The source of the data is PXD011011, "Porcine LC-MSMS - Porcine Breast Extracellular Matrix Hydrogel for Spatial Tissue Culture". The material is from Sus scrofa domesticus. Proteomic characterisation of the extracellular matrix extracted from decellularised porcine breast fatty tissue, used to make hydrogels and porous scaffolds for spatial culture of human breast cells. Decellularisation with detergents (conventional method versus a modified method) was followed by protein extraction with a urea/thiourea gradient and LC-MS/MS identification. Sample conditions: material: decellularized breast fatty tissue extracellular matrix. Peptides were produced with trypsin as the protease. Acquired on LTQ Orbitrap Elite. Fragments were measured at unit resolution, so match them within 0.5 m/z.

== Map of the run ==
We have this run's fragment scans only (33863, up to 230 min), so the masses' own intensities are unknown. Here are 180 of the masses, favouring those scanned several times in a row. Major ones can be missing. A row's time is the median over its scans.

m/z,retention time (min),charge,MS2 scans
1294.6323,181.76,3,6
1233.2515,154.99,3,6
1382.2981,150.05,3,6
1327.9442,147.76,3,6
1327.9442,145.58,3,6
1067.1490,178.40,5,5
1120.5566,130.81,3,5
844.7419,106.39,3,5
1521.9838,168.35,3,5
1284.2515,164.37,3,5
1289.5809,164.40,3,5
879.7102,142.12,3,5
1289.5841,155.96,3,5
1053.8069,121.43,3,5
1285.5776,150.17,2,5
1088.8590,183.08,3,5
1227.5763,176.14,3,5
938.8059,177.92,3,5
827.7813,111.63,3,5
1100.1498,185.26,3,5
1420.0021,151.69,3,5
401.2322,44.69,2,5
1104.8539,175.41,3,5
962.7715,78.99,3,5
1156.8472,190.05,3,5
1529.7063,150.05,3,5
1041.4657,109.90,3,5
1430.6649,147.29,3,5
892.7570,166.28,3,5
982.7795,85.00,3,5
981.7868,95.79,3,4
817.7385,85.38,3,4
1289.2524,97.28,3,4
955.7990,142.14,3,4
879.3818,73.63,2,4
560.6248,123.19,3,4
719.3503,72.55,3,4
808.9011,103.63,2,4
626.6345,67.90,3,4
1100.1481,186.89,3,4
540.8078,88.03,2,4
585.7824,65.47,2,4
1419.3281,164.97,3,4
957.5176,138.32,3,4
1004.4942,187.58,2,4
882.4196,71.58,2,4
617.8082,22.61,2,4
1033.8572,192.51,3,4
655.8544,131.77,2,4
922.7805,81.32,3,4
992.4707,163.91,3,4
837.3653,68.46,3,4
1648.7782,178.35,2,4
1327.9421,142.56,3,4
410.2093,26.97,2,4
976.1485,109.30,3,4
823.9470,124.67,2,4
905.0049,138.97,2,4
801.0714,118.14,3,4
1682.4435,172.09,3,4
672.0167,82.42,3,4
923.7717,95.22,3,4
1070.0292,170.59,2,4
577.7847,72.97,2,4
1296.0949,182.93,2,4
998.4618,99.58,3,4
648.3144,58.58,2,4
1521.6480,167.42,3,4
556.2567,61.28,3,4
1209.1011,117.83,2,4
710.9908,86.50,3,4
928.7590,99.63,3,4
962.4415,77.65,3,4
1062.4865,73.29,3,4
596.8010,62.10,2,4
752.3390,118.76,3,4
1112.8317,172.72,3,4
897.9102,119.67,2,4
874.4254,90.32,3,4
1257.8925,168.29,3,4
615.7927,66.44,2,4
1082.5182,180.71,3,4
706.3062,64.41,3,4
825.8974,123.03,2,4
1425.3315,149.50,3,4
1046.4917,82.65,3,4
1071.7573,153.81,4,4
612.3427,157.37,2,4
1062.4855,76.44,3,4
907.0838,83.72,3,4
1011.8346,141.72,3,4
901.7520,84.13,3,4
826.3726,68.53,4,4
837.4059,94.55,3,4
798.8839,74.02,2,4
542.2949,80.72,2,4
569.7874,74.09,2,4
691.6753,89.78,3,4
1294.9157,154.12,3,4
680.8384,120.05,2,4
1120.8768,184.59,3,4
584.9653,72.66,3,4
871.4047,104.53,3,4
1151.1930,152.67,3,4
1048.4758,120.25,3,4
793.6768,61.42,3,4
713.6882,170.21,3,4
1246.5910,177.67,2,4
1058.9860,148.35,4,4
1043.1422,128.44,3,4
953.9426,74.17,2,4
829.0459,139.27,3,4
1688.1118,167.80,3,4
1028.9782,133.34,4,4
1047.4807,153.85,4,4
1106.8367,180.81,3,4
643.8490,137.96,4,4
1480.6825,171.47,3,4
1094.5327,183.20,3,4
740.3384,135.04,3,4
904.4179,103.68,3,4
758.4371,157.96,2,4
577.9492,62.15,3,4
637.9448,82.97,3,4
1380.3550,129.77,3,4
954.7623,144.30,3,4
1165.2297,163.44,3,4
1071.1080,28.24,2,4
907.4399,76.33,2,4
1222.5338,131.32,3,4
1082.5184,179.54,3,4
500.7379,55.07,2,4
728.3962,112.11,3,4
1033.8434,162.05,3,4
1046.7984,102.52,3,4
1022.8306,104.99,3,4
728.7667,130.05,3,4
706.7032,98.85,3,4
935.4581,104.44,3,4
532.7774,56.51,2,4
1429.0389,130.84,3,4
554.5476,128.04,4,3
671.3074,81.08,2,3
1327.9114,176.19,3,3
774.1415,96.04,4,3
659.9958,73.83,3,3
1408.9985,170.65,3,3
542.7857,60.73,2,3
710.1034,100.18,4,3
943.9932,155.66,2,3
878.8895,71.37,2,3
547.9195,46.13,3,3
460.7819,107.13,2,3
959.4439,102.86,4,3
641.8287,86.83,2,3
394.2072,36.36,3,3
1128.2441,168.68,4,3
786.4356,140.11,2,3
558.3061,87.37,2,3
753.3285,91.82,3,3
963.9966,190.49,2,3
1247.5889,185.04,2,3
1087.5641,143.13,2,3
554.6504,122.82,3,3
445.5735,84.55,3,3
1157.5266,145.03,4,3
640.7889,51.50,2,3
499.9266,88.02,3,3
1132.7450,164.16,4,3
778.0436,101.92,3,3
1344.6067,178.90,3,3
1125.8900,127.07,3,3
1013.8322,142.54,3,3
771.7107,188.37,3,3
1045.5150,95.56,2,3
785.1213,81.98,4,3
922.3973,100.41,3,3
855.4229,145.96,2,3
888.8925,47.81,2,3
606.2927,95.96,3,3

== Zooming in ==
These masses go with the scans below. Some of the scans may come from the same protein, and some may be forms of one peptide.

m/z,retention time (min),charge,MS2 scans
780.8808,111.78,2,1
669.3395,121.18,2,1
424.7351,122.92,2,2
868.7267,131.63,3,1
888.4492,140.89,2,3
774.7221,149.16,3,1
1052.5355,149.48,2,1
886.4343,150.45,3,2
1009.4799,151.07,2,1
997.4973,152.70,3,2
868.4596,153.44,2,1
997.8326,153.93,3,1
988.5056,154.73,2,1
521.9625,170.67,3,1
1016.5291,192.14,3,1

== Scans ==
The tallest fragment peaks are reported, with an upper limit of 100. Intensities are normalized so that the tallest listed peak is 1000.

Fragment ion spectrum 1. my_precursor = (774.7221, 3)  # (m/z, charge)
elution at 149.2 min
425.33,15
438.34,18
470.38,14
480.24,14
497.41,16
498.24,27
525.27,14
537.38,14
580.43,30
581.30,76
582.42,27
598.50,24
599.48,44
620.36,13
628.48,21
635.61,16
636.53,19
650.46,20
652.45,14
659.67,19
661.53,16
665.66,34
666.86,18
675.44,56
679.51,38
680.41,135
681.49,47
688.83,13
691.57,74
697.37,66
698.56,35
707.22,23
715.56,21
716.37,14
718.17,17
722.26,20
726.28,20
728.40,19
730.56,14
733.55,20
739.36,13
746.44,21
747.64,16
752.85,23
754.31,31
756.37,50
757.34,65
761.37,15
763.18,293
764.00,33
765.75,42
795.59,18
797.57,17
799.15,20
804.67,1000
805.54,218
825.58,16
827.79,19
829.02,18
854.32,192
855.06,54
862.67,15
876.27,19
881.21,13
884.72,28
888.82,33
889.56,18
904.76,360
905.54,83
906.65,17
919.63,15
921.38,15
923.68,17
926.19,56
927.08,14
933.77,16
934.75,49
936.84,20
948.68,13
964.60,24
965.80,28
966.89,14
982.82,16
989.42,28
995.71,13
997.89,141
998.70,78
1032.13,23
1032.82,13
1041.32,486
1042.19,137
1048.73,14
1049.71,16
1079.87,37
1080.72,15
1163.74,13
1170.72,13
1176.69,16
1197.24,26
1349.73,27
Assigned peaks: y5 at 650.46 | y11++ at 691.57 | y13++ +PE at 804.67 | y14++ +V at 854.32 | y15++ +T at 904.76 | y17++ +SW at 1041.32 | b6 at 715.56 | b13++ at 763.18 | b6-H2O at 697.37 | y16++ or b17-H2O++ at 997.89 | b6-H2O iso1 at 698.56
Proposed peptide: QLSWTVPEGQFDHFLVQYK (prob. 99%)
Protein: Tenascin XB (TNXB, K7GRK7)

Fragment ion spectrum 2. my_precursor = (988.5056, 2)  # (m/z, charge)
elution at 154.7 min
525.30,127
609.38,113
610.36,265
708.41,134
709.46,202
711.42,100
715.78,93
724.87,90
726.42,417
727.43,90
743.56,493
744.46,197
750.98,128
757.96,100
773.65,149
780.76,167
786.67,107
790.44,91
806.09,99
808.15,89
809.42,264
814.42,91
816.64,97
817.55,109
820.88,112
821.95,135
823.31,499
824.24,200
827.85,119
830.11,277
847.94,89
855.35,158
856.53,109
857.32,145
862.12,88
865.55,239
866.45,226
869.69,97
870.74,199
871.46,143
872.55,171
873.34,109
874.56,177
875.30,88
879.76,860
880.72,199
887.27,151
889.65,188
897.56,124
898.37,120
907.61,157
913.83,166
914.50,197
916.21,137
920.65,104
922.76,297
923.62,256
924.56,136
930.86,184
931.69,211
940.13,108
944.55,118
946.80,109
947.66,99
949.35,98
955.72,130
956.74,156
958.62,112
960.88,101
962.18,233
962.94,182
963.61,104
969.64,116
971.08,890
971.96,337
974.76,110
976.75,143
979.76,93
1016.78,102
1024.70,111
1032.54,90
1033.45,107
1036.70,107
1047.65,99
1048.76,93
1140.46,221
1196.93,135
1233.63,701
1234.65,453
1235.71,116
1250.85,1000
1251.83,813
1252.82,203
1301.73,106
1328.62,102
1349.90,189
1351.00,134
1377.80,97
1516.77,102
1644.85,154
Assigned peaks: y6 at 743.56 | y10 at 1250.85 | y11 +V at 1349.90 | y16++ at 889.65 | b8 at 726.42 | b11 +PHS at 1047.65 | b12 +W at 1233.63 | b14 +PW at 1516.77 | b15 +Q at 1644.85 | b16++ +I at 879.76 | b7-H2O at 609.38 | b7-NH3 at 610.36 | b8-H2O at 708.41 | b8-NH3 at 709.46 | b9 or b15++ at 823.31 | prec-H2O++ at 979.76 | b8 iso1 at 727.43 | y6 iso1 at 744.46 | b12 iso1 at 1234.65 | y10 iso1 at 1251.83 | y11 iso1 at 1351.00
Proposed peptide: VVGGENAVPHSWPWQISL (prob. 99%)
Protein: EF-hand domain family member D2 (EFHD2, A0A8D1V3I1)

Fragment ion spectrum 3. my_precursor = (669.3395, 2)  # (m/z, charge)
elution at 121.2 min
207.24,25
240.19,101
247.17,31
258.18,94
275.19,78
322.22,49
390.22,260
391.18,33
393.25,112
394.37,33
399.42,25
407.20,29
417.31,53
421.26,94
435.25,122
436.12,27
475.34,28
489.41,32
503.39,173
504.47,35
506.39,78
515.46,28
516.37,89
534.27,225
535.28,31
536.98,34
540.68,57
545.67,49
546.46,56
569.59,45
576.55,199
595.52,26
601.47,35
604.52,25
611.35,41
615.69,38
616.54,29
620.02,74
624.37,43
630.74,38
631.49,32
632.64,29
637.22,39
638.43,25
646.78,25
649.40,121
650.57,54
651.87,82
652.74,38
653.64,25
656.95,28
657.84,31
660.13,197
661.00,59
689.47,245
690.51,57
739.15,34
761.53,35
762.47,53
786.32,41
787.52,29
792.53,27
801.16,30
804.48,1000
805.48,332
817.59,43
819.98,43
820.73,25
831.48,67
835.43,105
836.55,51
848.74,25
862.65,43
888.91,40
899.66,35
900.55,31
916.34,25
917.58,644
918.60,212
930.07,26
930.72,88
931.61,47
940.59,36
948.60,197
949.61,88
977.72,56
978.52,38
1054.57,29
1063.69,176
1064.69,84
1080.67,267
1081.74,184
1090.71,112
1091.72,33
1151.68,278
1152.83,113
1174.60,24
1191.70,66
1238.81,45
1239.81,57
Assigned peaks: y2 +QK at 275.19 | y3 +D at 390.22 | y4 +I at 503.39 | y5 +W at 689.47 | y6 +D at 804.48 | y7 +I at 917.58 | y8 +Y at 1080.67 | y9 +A at 1151.68 | y9++ at 576.55 | b3 +VSA at 258.18 | b4 +Y at 421.26 | b5 +I at 534.27 | b6 +D at 649.40 | b7 +W at 835.43 | b8 +I at 948.60 | b9 +D at 1063.69 | b10 +Q at 1191.70 | b3-H2O at 240.19 | b5-H2O at 516.37 | b6-H2O at 631.49 | b10-NH3 at 1174.60 | a4 at 393.25 | a5 at 506.39 | y3 iso1 at 391.18 | y4 iso1 at 504.47 | b5 iso1 at 535.28 | b6 iso1 at 650.57 | y5 iso1 at 690.51 | y6 iso1 at 805.48 | b7 iso1 at 836.55 | y7 iso1 at 918.60 | b8 iso1 at 949.61 | b9 iso1 at 1064.69 | y8 iso1 at 1081.74 | y9 iso1 at 1152.83
Proposed peptide: VSAYIDWIDQK (prob. 99%)
Protein: EF-hand domain family member D2 (EFHD2, A0A8D1V3I1)

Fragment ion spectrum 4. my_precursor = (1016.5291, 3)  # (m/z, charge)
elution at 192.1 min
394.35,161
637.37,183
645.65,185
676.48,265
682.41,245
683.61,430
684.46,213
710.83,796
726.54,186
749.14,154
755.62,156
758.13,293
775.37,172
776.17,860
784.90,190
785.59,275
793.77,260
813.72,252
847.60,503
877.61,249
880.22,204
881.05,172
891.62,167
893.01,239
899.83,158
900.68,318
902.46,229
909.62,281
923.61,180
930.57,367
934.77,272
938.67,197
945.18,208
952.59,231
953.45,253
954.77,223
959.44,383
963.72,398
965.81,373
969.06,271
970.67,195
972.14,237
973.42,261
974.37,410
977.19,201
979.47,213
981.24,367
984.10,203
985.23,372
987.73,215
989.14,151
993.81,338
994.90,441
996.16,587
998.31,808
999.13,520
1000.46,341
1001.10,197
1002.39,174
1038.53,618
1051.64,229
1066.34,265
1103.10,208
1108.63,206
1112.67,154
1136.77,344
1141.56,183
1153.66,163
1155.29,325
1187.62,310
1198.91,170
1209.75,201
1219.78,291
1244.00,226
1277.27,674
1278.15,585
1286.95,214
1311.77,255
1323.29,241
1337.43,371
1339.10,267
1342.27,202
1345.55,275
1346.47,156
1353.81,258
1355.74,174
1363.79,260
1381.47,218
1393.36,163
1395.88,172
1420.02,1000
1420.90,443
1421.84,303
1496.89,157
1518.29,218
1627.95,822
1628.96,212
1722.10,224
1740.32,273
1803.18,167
Assigned peaks: y6 at 676.48 | y7 +V at 775.37 | y13 at 1420.02 | y14++ +M at 776.17 | b7 at 726.54 | b11 at 1112.67 | b15 at 1496.89 | b15++ at 749.14 | b16 +M at 1627.95 | b18++ +PG at 891.62 | b22++ at 1136.77 | b6-H2O at 637.37 | b14-H2O++ at 683.61 | b25-H2O++ at 1277.27 | y13 iso1 at 1420.90 | b16 iso1 at 1628.96
Proposed peptide: LEVPSEADGTLLTGLMPGVEYVVTVTAER with an M+1 precursor (prob. 55%)
Protein: Tenascin XB (TNXB, K7GRK7), if the peptide is right

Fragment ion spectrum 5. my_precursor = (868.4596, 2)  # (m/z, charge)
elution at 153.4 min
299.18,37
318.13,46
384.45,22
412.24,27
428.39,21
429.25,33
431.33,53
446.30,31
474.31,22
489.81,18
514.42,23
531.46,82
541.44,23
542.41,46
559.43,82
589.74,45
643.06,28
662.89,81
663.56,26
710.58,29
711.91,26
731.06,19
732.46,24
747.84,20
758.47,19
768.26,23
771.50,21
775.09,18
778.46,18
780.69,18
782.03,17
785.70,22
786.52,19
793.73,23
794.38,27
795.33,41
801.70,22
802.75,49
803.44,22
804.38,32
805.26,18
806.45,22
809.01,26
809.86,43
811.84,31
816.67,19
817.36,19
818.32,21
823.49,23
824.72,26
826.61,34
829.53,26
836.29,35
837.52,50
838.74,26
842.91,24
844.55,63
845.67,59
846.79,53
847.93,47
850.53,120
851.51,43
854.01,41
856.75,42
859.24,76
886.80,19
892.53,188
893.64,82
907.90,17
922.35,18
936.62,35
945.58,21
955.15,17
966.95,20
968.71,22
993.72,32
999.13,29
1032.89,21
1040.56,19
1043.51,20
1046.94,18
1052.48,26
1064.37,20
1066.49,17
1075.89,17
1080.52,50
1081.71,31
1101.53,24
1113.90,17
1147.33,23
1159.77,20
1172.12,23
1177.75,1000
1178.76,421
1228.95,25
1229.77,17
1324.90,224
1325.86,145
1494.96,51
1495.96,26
Assigned peaks: y3 +WLR at 474.31 | y7 at 892.53 | y8 +T at 993.72 | y9 +S at 1080.52 | y10 +P at 1177.75 | y11 +F at 1324.90 | y11++ at 662.89 | y13 +GL at 1494.96 | b3 +LQG at 299.18 | b4 +L at 412.24 | b5 +F at 559.43 | b8 +PST at 844.55 | b5-H2O at 541.44 | b5-NH3 at 542.41 | b8-H2O at 826.61 | a4 at 384.45 | a5 at 531.46 | y7 iso1 at 893.64 | y9 iso1 at 1081.71 | y10 iso1 at 1178.76 | y11 iso1 at 1325.86 | y13 iso1 at 1495.96
Proposed peptide: LQGLFPSTPYSAWLR (prob. 99%)
Protein: Tenascin XB (TNXB, K7GRK7)

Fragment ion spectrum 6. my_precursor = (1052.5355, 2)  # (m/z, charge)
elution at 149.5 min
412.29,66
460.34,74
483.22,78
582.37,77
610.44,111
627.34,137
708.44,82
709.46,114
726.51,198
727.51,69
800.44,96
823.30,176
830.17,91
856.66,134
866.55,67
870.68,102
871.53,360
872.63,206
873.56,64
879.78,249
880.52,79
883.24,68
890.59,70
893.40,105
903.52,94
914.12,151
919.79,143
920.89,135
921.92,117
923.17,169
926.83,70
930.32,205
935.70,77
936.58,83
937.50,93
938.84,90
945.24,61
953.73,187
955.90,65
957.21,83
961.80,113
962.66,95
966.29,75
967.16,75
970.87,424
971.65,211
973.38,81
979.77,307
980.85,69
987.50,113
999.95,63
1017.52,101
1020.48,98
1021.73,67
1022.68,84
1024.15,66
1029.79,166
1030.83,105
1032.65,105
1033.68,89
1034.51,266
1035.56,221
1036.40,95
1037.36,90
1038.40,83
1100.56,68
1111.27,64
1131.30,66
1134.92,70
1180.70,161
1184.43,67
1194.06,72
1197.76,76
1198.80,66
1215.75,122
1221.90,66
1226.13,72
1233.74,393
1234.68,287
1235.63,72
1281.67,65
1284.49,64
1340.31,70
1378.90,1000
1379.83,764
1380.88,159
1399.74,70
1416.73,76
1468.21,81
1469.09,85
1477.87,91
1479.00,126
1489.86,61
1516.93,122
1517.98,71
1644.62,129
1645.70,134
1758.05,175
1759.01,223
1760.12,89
Compared with scan 2, the neutral mass is about 128.06 Da heavier. Shared peaks include that scan's b8, b12, b14 and b16++. Moved by the same mass, divided by the ion's charge: that scan's y6 to 871.53 (y7 here), y10 to 1378.90 (y11 here), y11 to 1477.87 (y12 here), y16++ to 953.73 (y17++ here).
Assigned peaks: y4 at 460.34 | y7 +PWQ at 871.53 | y10 +HSW at 1281.67 | y11 +P at 1378.90 | y12 +V at 1477.87 | y17++ at 953.73 | b7 at 627.34 | b8 +V at 726.51 | b12 at 1233.74 | b14 +PW at 1516.93 | b16 +QI at 1758.05 | b16++ at 879.78 | b18++ +SL at 979.77 | b7-NH3 at 610.44 | b8-H2O at 708.44 | b8-NH3 at 709.46 | b12-H2O at 1215.75 | b18-H2O++ at 970.87 | b8 iso1 at 727.51 | y7 iso1 at 872.63 | b12 iso1 at 1234.68 | y11 iso1 at 1379.83 | b14 iso1 at 1517.98 | b16 iso1 at 1759.01
Proposed peptide: VVGGENAVPHSWPWQISLQ (prob. 99%)
Protein: EF-hand domain family member D2 (EFHD2, A0A8D1V3I1)

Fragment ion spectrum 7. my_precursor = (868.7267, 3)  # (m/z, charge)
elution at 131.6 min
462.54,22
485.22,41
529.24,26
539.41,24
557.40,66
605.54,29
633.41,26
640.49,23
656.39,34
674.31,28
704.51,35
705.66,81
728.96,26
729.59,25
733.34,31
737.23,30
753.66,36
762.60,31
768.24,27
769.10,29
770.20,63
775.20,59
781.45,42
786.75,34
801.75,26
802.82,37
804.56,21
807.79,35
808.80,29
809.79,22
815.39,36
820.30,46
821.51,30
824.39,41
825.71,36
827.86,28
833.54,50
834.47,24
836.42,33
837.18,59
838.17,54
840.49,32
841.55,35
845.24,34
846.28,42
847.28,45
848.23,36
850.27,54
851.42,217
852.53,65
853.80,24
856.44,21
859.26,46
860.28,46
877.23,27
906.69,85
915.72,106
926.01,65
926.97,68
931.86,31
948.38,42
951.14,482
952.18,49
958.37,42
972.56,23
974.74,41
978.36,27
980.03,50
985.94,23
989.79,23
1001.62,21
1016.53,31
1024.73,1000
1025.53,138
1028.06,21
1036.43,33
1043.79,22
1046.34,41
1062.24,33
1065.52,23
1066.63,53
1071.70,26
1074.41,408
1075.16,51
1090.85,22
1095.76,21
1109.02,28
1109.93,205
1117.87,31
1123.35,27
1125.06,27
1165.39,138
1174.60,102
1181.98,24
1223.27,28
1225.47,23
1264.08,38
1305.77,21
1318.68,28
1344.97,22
Assigned peaks: y7 at 833.54 | y12++ at 705.66 | y14++ +YE at 851.42 | y15++ +Q at 915.72 | y16++ +A at 951.14 | y17++ +F at 1024.73 | y18++ +V at 1074.41 | y19++ +A at 1109.93 | b6 at 557.40 | b7 +F at 704.51 | b10 +AQY at 1066.63 | y15-H2O++ at 906.69 | y20-H2O++ at 1165.39 | y7 iso1 at 834.47
Proposed peptide: AGEEAVFAQYESFQVDSAAEHYR (prob. 90%)
Protein: Tenascin XB (TNXB, K7GRK7)

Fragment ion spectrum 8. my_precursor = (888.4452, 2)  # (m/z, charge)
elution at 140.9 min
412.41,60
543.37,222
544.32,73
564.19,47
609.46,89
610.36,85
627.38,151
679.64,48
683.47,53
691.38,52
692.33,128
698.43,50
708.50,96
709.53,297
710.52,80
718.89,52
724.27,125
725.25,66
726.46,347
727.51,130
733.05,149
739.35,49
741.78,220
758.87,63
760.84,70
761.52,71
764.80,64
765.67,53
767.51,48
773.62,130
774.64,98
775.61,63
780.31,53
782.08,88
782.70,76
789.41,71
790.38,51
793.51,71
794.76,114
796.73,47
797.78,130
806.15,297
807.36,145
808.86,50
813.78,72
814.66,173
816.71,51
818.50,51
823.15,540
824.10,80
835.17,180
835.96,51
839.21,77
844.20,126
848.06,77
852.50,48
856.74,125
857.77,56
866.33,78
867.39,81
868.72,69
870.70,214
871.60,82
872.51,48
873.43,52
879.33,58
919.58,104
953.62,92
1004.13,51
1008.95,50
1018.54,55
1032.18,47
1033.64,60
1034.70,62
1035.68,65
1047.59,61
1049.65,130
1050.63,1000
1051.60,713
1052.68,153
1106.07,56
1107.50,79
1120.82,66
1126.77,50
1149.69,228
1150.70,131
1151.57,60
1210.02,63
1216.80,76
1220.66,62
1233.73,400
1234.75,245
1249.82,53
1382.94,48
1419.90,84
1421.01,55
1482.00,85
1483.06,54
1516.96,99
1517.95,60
Against scan 2, this peptide measures about 200.12 Da lighter. Shared peaks include that scan's b8, b11 and b12. Shifted by that mass, divided by the ion's charge: that scan's y6 to 543.37 (y4 here), y10 to 1050.63 (y8 here), y11 to 1149.69 (y9 here), y16++ to 789.41 (y14++ here).
Assigned peaks: y4 at 543.37 | y7 +HSW at 953.62 | y8 +P at 1050.63 | y9 +V at 1149.69 | y10 +A at 1220.66 | y14++ at 789.41 | b7 at 627.38 | b8 +V at 726.46 | b11 +PHS at 1047.59 | b12 +W at 1233.73 | b15++ +PWQ at 823.15 | y8-NH3 at 1033.64 | b7-H2O at 609.46 | b8-H2O at 708.50 | a8 at 698.43 | y4 iso1 at 544.32 | b8 iso1 at 727.51 | y8 iso1 at 1051.60 | y9 iso1 at 1150.70 | b12 iso1 at 1234.75
Proposed peptide: VVGGENAVPHSWPWQI (prob. 99%)
Protein: EF-hand domain family member D2 (EFHD2, A0A8D1V3I1)

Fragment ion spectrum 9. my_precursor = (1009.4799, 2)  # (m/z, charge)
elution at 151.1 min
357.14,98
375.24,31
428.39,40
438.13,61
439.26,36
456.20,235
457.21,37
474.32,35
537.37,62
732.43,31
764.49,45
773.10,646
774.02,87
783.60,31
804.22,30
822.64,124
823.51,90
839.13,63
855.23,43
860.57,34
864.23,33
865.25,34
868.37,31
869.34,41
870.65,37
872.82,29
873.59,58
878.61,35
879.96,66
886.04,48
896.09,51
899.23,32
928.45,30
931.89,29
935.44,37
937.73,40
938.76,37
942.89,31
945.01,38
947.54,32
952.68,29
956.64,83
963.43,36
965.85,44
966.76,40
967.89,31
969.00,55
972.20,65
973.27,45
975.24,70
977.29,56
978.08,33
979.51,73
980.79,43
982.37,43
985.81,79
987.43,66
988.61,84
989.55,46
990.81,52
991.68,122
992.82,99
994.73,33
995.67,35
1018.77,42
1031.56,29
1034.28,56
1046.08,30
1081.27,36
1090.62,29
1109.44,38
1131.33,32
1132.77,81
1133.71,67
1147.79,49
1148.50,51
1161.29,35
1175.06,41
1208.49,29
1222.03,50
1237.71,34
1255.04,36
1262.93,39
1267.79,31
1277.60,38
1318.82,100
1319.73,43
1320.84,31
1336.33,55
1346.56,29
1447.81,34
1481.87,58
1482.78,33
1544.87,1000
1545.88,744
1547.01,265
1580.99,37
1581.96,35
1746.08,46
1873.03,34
Assigned peaks: y4 at 537.37 | y6 +FV at 783.60 | y7 +S at 870.65 | y9 +FD at 1132.77 | y11 +GE at 1318.82 | y12 +E at 1447.81 | y13 +P at 1544.87 | y13++ at 773.10 | y14++ +V at 822.64 | b3 +SWT at 375.24 | b4 +V at 474.32 | b10 at 1148.50 | b13 +SFV at 1481.87 | b14 +V at 1580.99 | b3-H2O at 357.14 | b4-H2O at 456.20 | b4-H2O iso1 at 457.21 | y9 iso1 at 1133.71 | y11 iso1 at 1319.73 | b13 iso1 at 1482.78 | y13 iso1 at 1545.88 | b14 iso1 at 1581.96
Proposed peptide: SWTVPEGEFDSFVVQYK (prob. 99%)
Protein: Tenascin XB (TNXB, K7GRK7)

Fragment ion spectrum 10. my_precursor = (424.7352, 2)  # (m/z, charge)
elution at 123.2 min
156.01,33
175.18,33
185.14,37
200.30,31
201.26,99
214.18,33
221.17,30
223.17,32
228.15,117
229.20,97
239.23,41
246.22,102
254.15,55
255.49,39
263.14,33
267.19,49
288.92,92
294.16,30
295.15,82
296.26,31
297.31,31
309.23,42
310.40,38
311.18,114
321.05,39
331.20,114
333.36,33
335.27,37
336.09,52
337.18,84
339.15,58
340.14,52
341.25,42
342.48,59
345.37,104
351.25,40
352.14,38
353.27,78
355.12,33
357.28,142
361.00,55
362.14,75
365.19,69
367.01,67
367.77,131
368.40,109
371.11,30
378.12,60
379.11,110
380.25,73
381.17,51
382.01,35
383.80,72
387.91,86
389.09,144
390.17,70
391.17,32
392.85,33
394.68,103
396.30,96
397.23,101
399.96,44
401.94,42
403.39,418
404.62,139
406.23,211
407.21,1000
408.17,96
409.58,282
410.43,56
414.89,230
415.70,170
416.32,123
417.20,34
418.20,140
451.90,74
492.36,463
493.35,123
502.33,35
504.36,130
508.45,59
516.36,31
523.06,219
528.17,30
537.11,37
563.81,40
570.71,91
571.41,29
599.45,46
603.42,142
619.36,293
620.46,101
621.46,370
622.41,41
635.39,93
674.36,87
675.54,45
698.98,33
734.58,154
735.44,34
Assigned peaks: y1 +R at 175.18 | y2 +A at 246.22 | y3 +V at 345.37 | y6++ +SW[Oxidation]T at 368.40 | b2 +LS at 201.26 | b3 +W[Oxidation] at 403.39 | b4 +T at 504.36 | b5 +V at 603.42 | b6 +A at 674.36 | y2-H2O at 228.15 | b6 iso1 at 675.54
Proposed peptide: LSW[Oxidation]TVAR (prob. 40%); else LDKLGM[Oxidation]R (prob. 5%)
Protein: Tenascin XB (TNXB, K7GRK7), if the peptide is right

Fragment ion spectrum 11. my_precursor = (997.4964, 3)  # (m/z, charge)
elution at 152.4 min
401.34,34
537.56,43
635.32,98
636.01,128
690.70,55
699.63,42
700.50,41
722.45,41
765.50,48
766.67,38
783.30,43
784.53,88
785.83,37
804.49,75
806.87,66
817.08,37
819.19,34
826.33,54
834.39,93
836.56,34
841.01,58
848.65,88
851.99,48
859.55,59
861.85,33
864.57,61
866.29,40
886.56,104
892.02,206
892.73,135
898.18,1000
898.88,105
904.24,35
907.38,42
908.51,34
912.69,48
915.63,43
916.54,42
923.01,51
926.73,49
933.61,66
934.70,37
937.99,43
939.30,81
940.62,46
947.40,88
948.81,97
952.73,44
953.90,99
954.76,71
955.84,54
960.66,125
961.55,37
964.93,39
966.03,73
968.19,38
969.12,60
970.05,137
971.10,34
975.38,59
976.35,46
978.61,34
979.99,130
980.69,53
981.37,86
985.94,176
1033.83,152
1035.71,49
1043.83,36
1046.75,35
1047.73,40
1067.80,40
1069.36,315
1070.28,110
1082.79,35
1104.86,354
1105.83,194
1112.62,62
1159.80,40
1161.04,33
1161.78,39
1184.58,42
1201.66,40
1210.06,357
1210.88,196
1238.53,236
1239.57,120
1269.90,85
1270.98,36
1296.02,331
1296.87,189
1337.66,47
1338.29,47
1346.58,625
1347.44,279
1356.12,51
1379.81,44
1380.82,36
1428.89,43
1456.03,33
Assigned peaks: y6 at 722.45 | y11++ at 635.32 | y14++ +GLQ at 784.53 | y15++ +Q at 848.65 | y16++ +Q at 912.69 | y17++ +L at 969.12 | y18++ +E at 1033.83 | y19++ +A at 1069.36 | y20++ +A at 1104.86 | y22++ +PI at 1210.06 | y23++ +G at 1238.53 | y24++ +N[Deamidated] at 1296.02 | y25++ +T at 1346.58 | y25+++ at 898.18 | b3 +LWT at 401.34 | b7 at 783.30
Proposed peptide: LWTN[Deamidated]GPIAAELQQGLQPVVDHATC[Carbamidomethyl]SQR (prob. 30%); else LWTNGPIAAELQQ[Deamidated]GLQPVVDHATC[Carbamidomethyl]SQR (prob. 20%); else LWTNGPIAAELQ[Deamidated]QGLQPVVDHATC[Carbamidomethyl]SQR (prob. 15%); else LWTNGPIAAELQQGLQ[Deamidated]PVVDHATC[Carbamidomethyl]SQR (prob. 10%)
Protein: EF-hand domain family member D2 (EFHD2, A0A8D1V3I1), if the peptide is right

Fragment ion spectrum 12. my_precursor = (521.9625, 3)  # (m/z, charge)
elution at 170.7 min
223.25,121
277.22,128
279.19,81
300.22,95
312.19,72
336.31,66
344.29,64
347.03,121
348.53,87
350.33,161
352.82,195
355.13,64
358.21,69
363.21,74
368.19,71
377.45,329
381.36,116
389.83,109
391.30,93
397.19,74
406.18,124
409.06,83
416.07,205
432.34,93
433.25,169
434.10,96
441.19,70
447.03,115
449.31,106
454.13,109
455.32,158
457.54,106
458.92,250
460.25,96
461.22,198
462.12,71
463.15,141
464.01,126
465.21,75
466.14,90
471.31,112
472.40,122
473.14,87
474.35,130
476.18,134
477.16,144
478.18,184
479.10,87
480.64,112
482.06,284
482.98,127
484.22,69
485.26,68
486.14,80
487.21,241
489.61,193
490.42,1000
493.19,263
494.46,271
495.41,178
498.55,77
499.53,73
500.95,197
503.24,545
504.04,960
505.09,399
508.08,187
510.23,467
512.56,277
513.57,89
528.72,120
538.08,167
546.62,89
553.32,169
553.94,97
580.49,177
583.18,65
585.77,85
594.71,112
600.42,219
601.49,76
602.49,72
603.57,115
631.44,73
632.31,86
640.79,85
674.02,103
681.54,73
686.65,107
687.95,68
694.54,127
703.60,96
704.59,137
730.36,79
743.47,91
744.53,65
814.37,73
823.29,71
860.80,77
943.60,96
Assigned peaks: y3 +TTR at 377.45 | y4 +L at 490.42 | y5 +I at 603.57 | y6 +T at 704.59 | y12++ at 703.60 | b6 at 600.42 | b10++ at 538.08 | b11++ +L at 594.71 | y4-H2O or b9-H2O++ at 472.40 | b6 iso1 at 601.49
Proposed peptide: GTDLNVFITILTTR (prob. 99%)
Protein: Annexin (A0A8D0RRW8)

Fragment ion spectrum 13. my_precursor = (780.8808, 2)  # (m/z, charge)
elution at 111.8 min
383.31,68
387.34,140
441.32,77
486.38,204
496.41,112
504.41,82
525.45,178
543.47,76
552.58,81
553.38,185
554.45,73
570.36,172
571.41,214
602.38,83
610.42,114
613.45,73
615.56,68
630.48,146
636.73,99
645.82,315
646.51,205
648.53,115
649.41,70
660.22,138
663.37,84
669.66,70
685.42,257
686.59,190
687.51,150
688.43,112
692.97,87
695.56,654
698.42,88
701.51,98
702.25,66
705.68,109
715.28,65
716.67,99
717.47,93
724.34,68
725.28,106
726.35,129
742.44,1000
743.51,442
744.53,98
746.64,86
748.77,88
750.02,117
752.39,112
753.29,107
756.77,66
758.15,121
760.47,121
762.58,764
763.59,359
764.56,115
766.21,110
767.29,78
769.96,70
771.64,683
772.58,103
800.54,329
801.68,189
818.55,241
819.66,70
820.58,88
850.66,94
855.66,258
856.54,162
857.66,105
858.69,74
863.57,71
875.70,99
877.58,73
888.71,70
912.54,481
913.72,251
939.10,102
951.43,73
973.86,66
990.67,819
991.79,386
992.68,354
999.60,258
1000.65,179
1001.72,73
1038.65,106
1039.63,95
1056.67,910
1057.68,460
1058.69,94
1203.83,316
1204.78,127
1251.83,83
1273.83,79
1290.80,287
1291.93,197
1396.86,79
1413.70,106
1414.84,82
Assigned peaks: y4 at 525.45 | y5 +C[Carbamidomethyl] at 685.42 | y6 +G at 742.44 | y7 +L at 855.66 | y8 +G at 912.54 | y9 +S at 999.60 | y10 +G at 1056.67 | y11 +F at 1203.83 | y11++ at 602.38 | y12 +S at 1290.80 | y12++ at 645.82 | y13++ +V at 695.56 | b5 at 504.41 | b7 +GS at 648.53 | b9 +GL at 818.55 | b10 +G at 875.70 | b14 at 1413.70 | y6-H2O at 724.34 | b5-H2O at 486.38 | b6-H2O at 543.47 | b7-H2O at 630.48 | b9-H2O at 800.54 | b14-NH3 at 1396.86 | prec-H2O++ at 771.64 | y6 iso1 at 743.51 | b9-H2O iso1 at 801.68 | b9 iso1 at 819.66 | y7 iso1 at 856.54 | y8 iso1 at 913.72 | y9 iso1 at 1000.65 | y10 iso1 at 1057.68 | y11 iso1 at 1204.78 | y12 iso1 at 1291.93 | b14 iso1 at 1414.84
Proposed peptide: GIVSFGSGLGC[Carbamidomethyl]NTYK with an M+1 precursor (prob. 99%)
Protein: EF-hand domain family member D2 (EFHD2, A0A8D1V3I1)

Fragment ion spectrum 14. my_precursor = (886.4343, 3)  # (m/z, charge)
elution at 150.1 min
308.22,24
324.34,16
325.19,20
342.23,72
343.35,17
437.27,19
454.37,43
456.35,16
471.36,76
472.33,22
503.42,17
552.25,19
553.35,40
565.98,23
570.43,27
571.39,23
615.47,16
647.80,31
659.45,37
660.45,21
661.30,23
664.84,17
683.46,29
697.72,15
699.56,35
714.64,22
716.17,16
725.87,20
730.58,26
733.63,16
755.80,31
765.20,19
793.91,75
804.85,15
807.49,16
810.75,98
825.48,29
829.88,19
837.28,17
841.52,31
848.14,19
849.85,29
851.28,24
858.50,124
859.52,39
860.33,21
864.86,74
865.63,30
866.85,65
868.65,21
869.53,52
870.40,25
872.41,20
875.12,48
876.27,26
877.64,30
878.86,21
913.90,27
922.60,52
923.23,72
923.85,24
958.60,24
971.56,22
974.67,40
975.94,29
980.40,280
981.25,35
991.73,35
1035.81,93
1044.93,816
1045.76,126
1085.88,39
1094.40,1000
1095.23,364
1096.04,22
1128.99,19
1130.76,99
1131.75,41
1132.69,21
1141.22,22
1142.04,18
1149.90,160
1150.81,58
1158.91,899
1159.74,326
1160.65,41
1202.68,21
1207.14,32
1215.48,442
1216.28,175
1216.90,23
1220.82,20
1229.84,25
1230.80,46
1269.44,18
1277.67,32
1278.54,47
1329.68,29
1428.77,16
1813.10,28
Assigned peaks: y5 at 659.45 | y8 +DSI at 974.67 | y10 +GV at 1130.76 | y11 +V at 1229.84 | y17++ at 922.60 | y18++ +D at 980.40 | y19++ +E at 1044.93 | y20++ +V at 1094.40 | y21++ +E at 1158.91 | y22++ +L at 1215.48 | y22+++ at 810.75 | b3 +NNL at 342.23 | b4 +E at 471.36 | b5 +V at 570.43 | b6 +E at 699.56 | b12 at 1329.68 | b13 +V at 1428.77 | y7-H2O at 841.52 | y19-H2O++ at 1035.81 | y21-H2O++ at 1149.90 | b3-NH3 at 325.19 | b4-NH3 at 454.37 | b5-NH3 at 553.35 | b4 iso1 at 472.33 | y10 iso1 at 1131.75
Proposed peptide: NNLEVEDEEGSLVVGVDSIFVHEK (prob. 99%)
Protein: EF-hand domain family member D2 (EFHD2, A0A8D1V3I1)

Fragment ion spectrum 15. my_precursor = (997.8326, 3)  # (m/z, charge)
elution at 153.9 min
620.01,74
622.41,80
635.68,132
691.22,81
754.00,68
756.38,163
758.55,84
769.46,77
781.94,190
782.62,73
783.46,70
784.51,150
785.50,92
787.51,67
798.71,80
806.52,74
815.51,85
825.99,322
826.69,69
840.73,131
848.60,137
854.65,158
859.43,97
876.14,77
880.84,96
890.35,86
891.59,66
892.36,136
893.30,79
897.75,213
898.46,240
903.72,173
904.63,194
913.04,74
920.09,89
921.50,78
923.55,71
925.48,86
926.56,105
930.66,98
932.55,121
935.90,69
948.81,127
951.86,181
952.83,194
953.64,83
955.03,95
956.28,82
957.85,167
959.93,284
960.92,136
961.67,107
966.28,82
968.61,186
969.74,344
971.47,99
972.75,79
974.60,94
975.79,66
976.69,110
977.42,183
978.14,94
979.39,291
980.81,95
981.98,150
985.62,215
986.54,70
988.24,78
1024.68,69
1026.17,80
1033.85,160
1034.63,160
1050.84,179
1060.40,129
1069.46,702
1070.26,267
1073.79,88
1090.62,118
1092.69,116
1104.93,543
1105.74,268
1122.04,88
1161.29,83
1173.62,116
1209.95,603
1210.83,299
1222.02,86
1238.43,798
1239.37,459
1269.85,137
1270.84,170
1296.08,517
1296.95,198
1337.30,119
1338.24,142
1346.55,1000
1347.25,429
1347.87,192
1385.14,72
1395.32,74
Assigned peaks: y7 at 859.43 | y8 +D at 974.60 | y14++ at 784.51 | y15++ +Q at 848.60 | y18++ +ELQ at 1033.85 | y19++ +A at 1069.46 | y20++ +A at 1104.93 | y21++ +I at 1161.29 | y22++ +P at 1209.95 | y23++ +G at 1238.43 | y23+++ at 825.99 | y24++ +N[Deamidated] at 1296.08 | y25++ +T at 1346.55 | b9 at 925.48 | y18-H2O++ at 1024.68 | y8 iso1 at 975.79
Proposed peptide: LWTN[Deamidated]GPIAAELQQGLQPVVDHATC[Carbamidomethyl]SQR with an M+1 precursor (prob. 35%); else LWTNGPIAAELQQGLQ[Deamidated]PVVDHATC[Carbamidomethyl]SQR with an M+1 precursor (prob. 20%); else LWTNGPIAAELQ[Deamidated]QGLQPVVDHATC[Carbamidomethyl]SQR with an M+1 precursor (prob. 15%); else LWTNGPIAAELQQ[Deamidated]GLQPVVDHATC[Carbamidomethyl]SQR with an M+1 precursor (prob. 15%)
Protein: EF-hand domain family member D2 (EFHD2, A0A8D1V3I1)

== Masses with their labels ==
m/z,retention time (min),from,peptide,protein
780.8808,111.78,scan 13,GIVSFGSGLGC[Carbamidomethyl]NTYK with an M+1 precursor,EFHD2
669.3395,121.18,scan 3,VSAYIDWIDQK,EFHD2
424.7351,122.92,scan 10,LSW[Oxidation]TVAR (only a guess),"TNXB, if the peptide is right"
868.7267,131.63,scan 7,AGEEAVFAQYESFQVDSAAEHYR,TNXB
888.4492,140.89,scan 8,VVGGENAVPHSWPWQI,EFHD2
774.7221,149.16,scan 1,QLSWTVPEGQFDHFLVQYK,TNXB
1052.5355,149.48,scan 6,VVGGENAVPHSWPWQISLQ,EFHD2
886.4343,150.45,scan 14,NNLEVEDEEGSLVVGVDSIFVHEK,EFHD2
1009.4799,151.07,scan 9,SWTVPEGEFDSFVVQYK,TNXB
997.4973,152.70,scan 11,LWTN[Deamidated]GPIAAELQQGLQPVVDHATC[Carbamidomethyl]SQR (only a guess),"EFHD2, if the peptide is right"
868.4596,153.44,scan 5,LQGLFPSTPYSAWLR,TNXB
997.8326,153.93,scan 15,LWTN[Deamidated]GPIAAELQQGLQPVVDHATC[Carbamidomethyl]SQR with an M+1 precursor (uncertain),EFHD2
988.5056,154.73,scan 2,VVGGENAVPHSWPWQISL,EFHD2
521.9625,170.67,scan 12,GTDLNVFITILTTR,Annexin (A0A8D0RRW8)
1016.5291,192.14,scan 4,LEVPSEADGTLLTGLMPGVEYVVTVTAER with an M+1 precursor (uncertain),"TNXB, if the peptide is right"

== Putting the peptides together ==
- Scans 1, 5, 7 and 9: 4 peptides of Tenascin XB (TNXB, K7GRK7). These scans cover residues 1596-1612, 2006-2024, 4021-4035 and 4157-4179 of its 4277 residues. Scans 4 and 10 may belong here too.
- Scans 2, 3, 6, 8, 13, 14 and 15: 7 peptides of EF-hand domain family member D2 (EFHD2, A0A8D1V3I1). These scans cover residues 98-116, 157-180, 231-257, 301-315 and 323-333 of its 336 residues. Scan 11 may belong here too.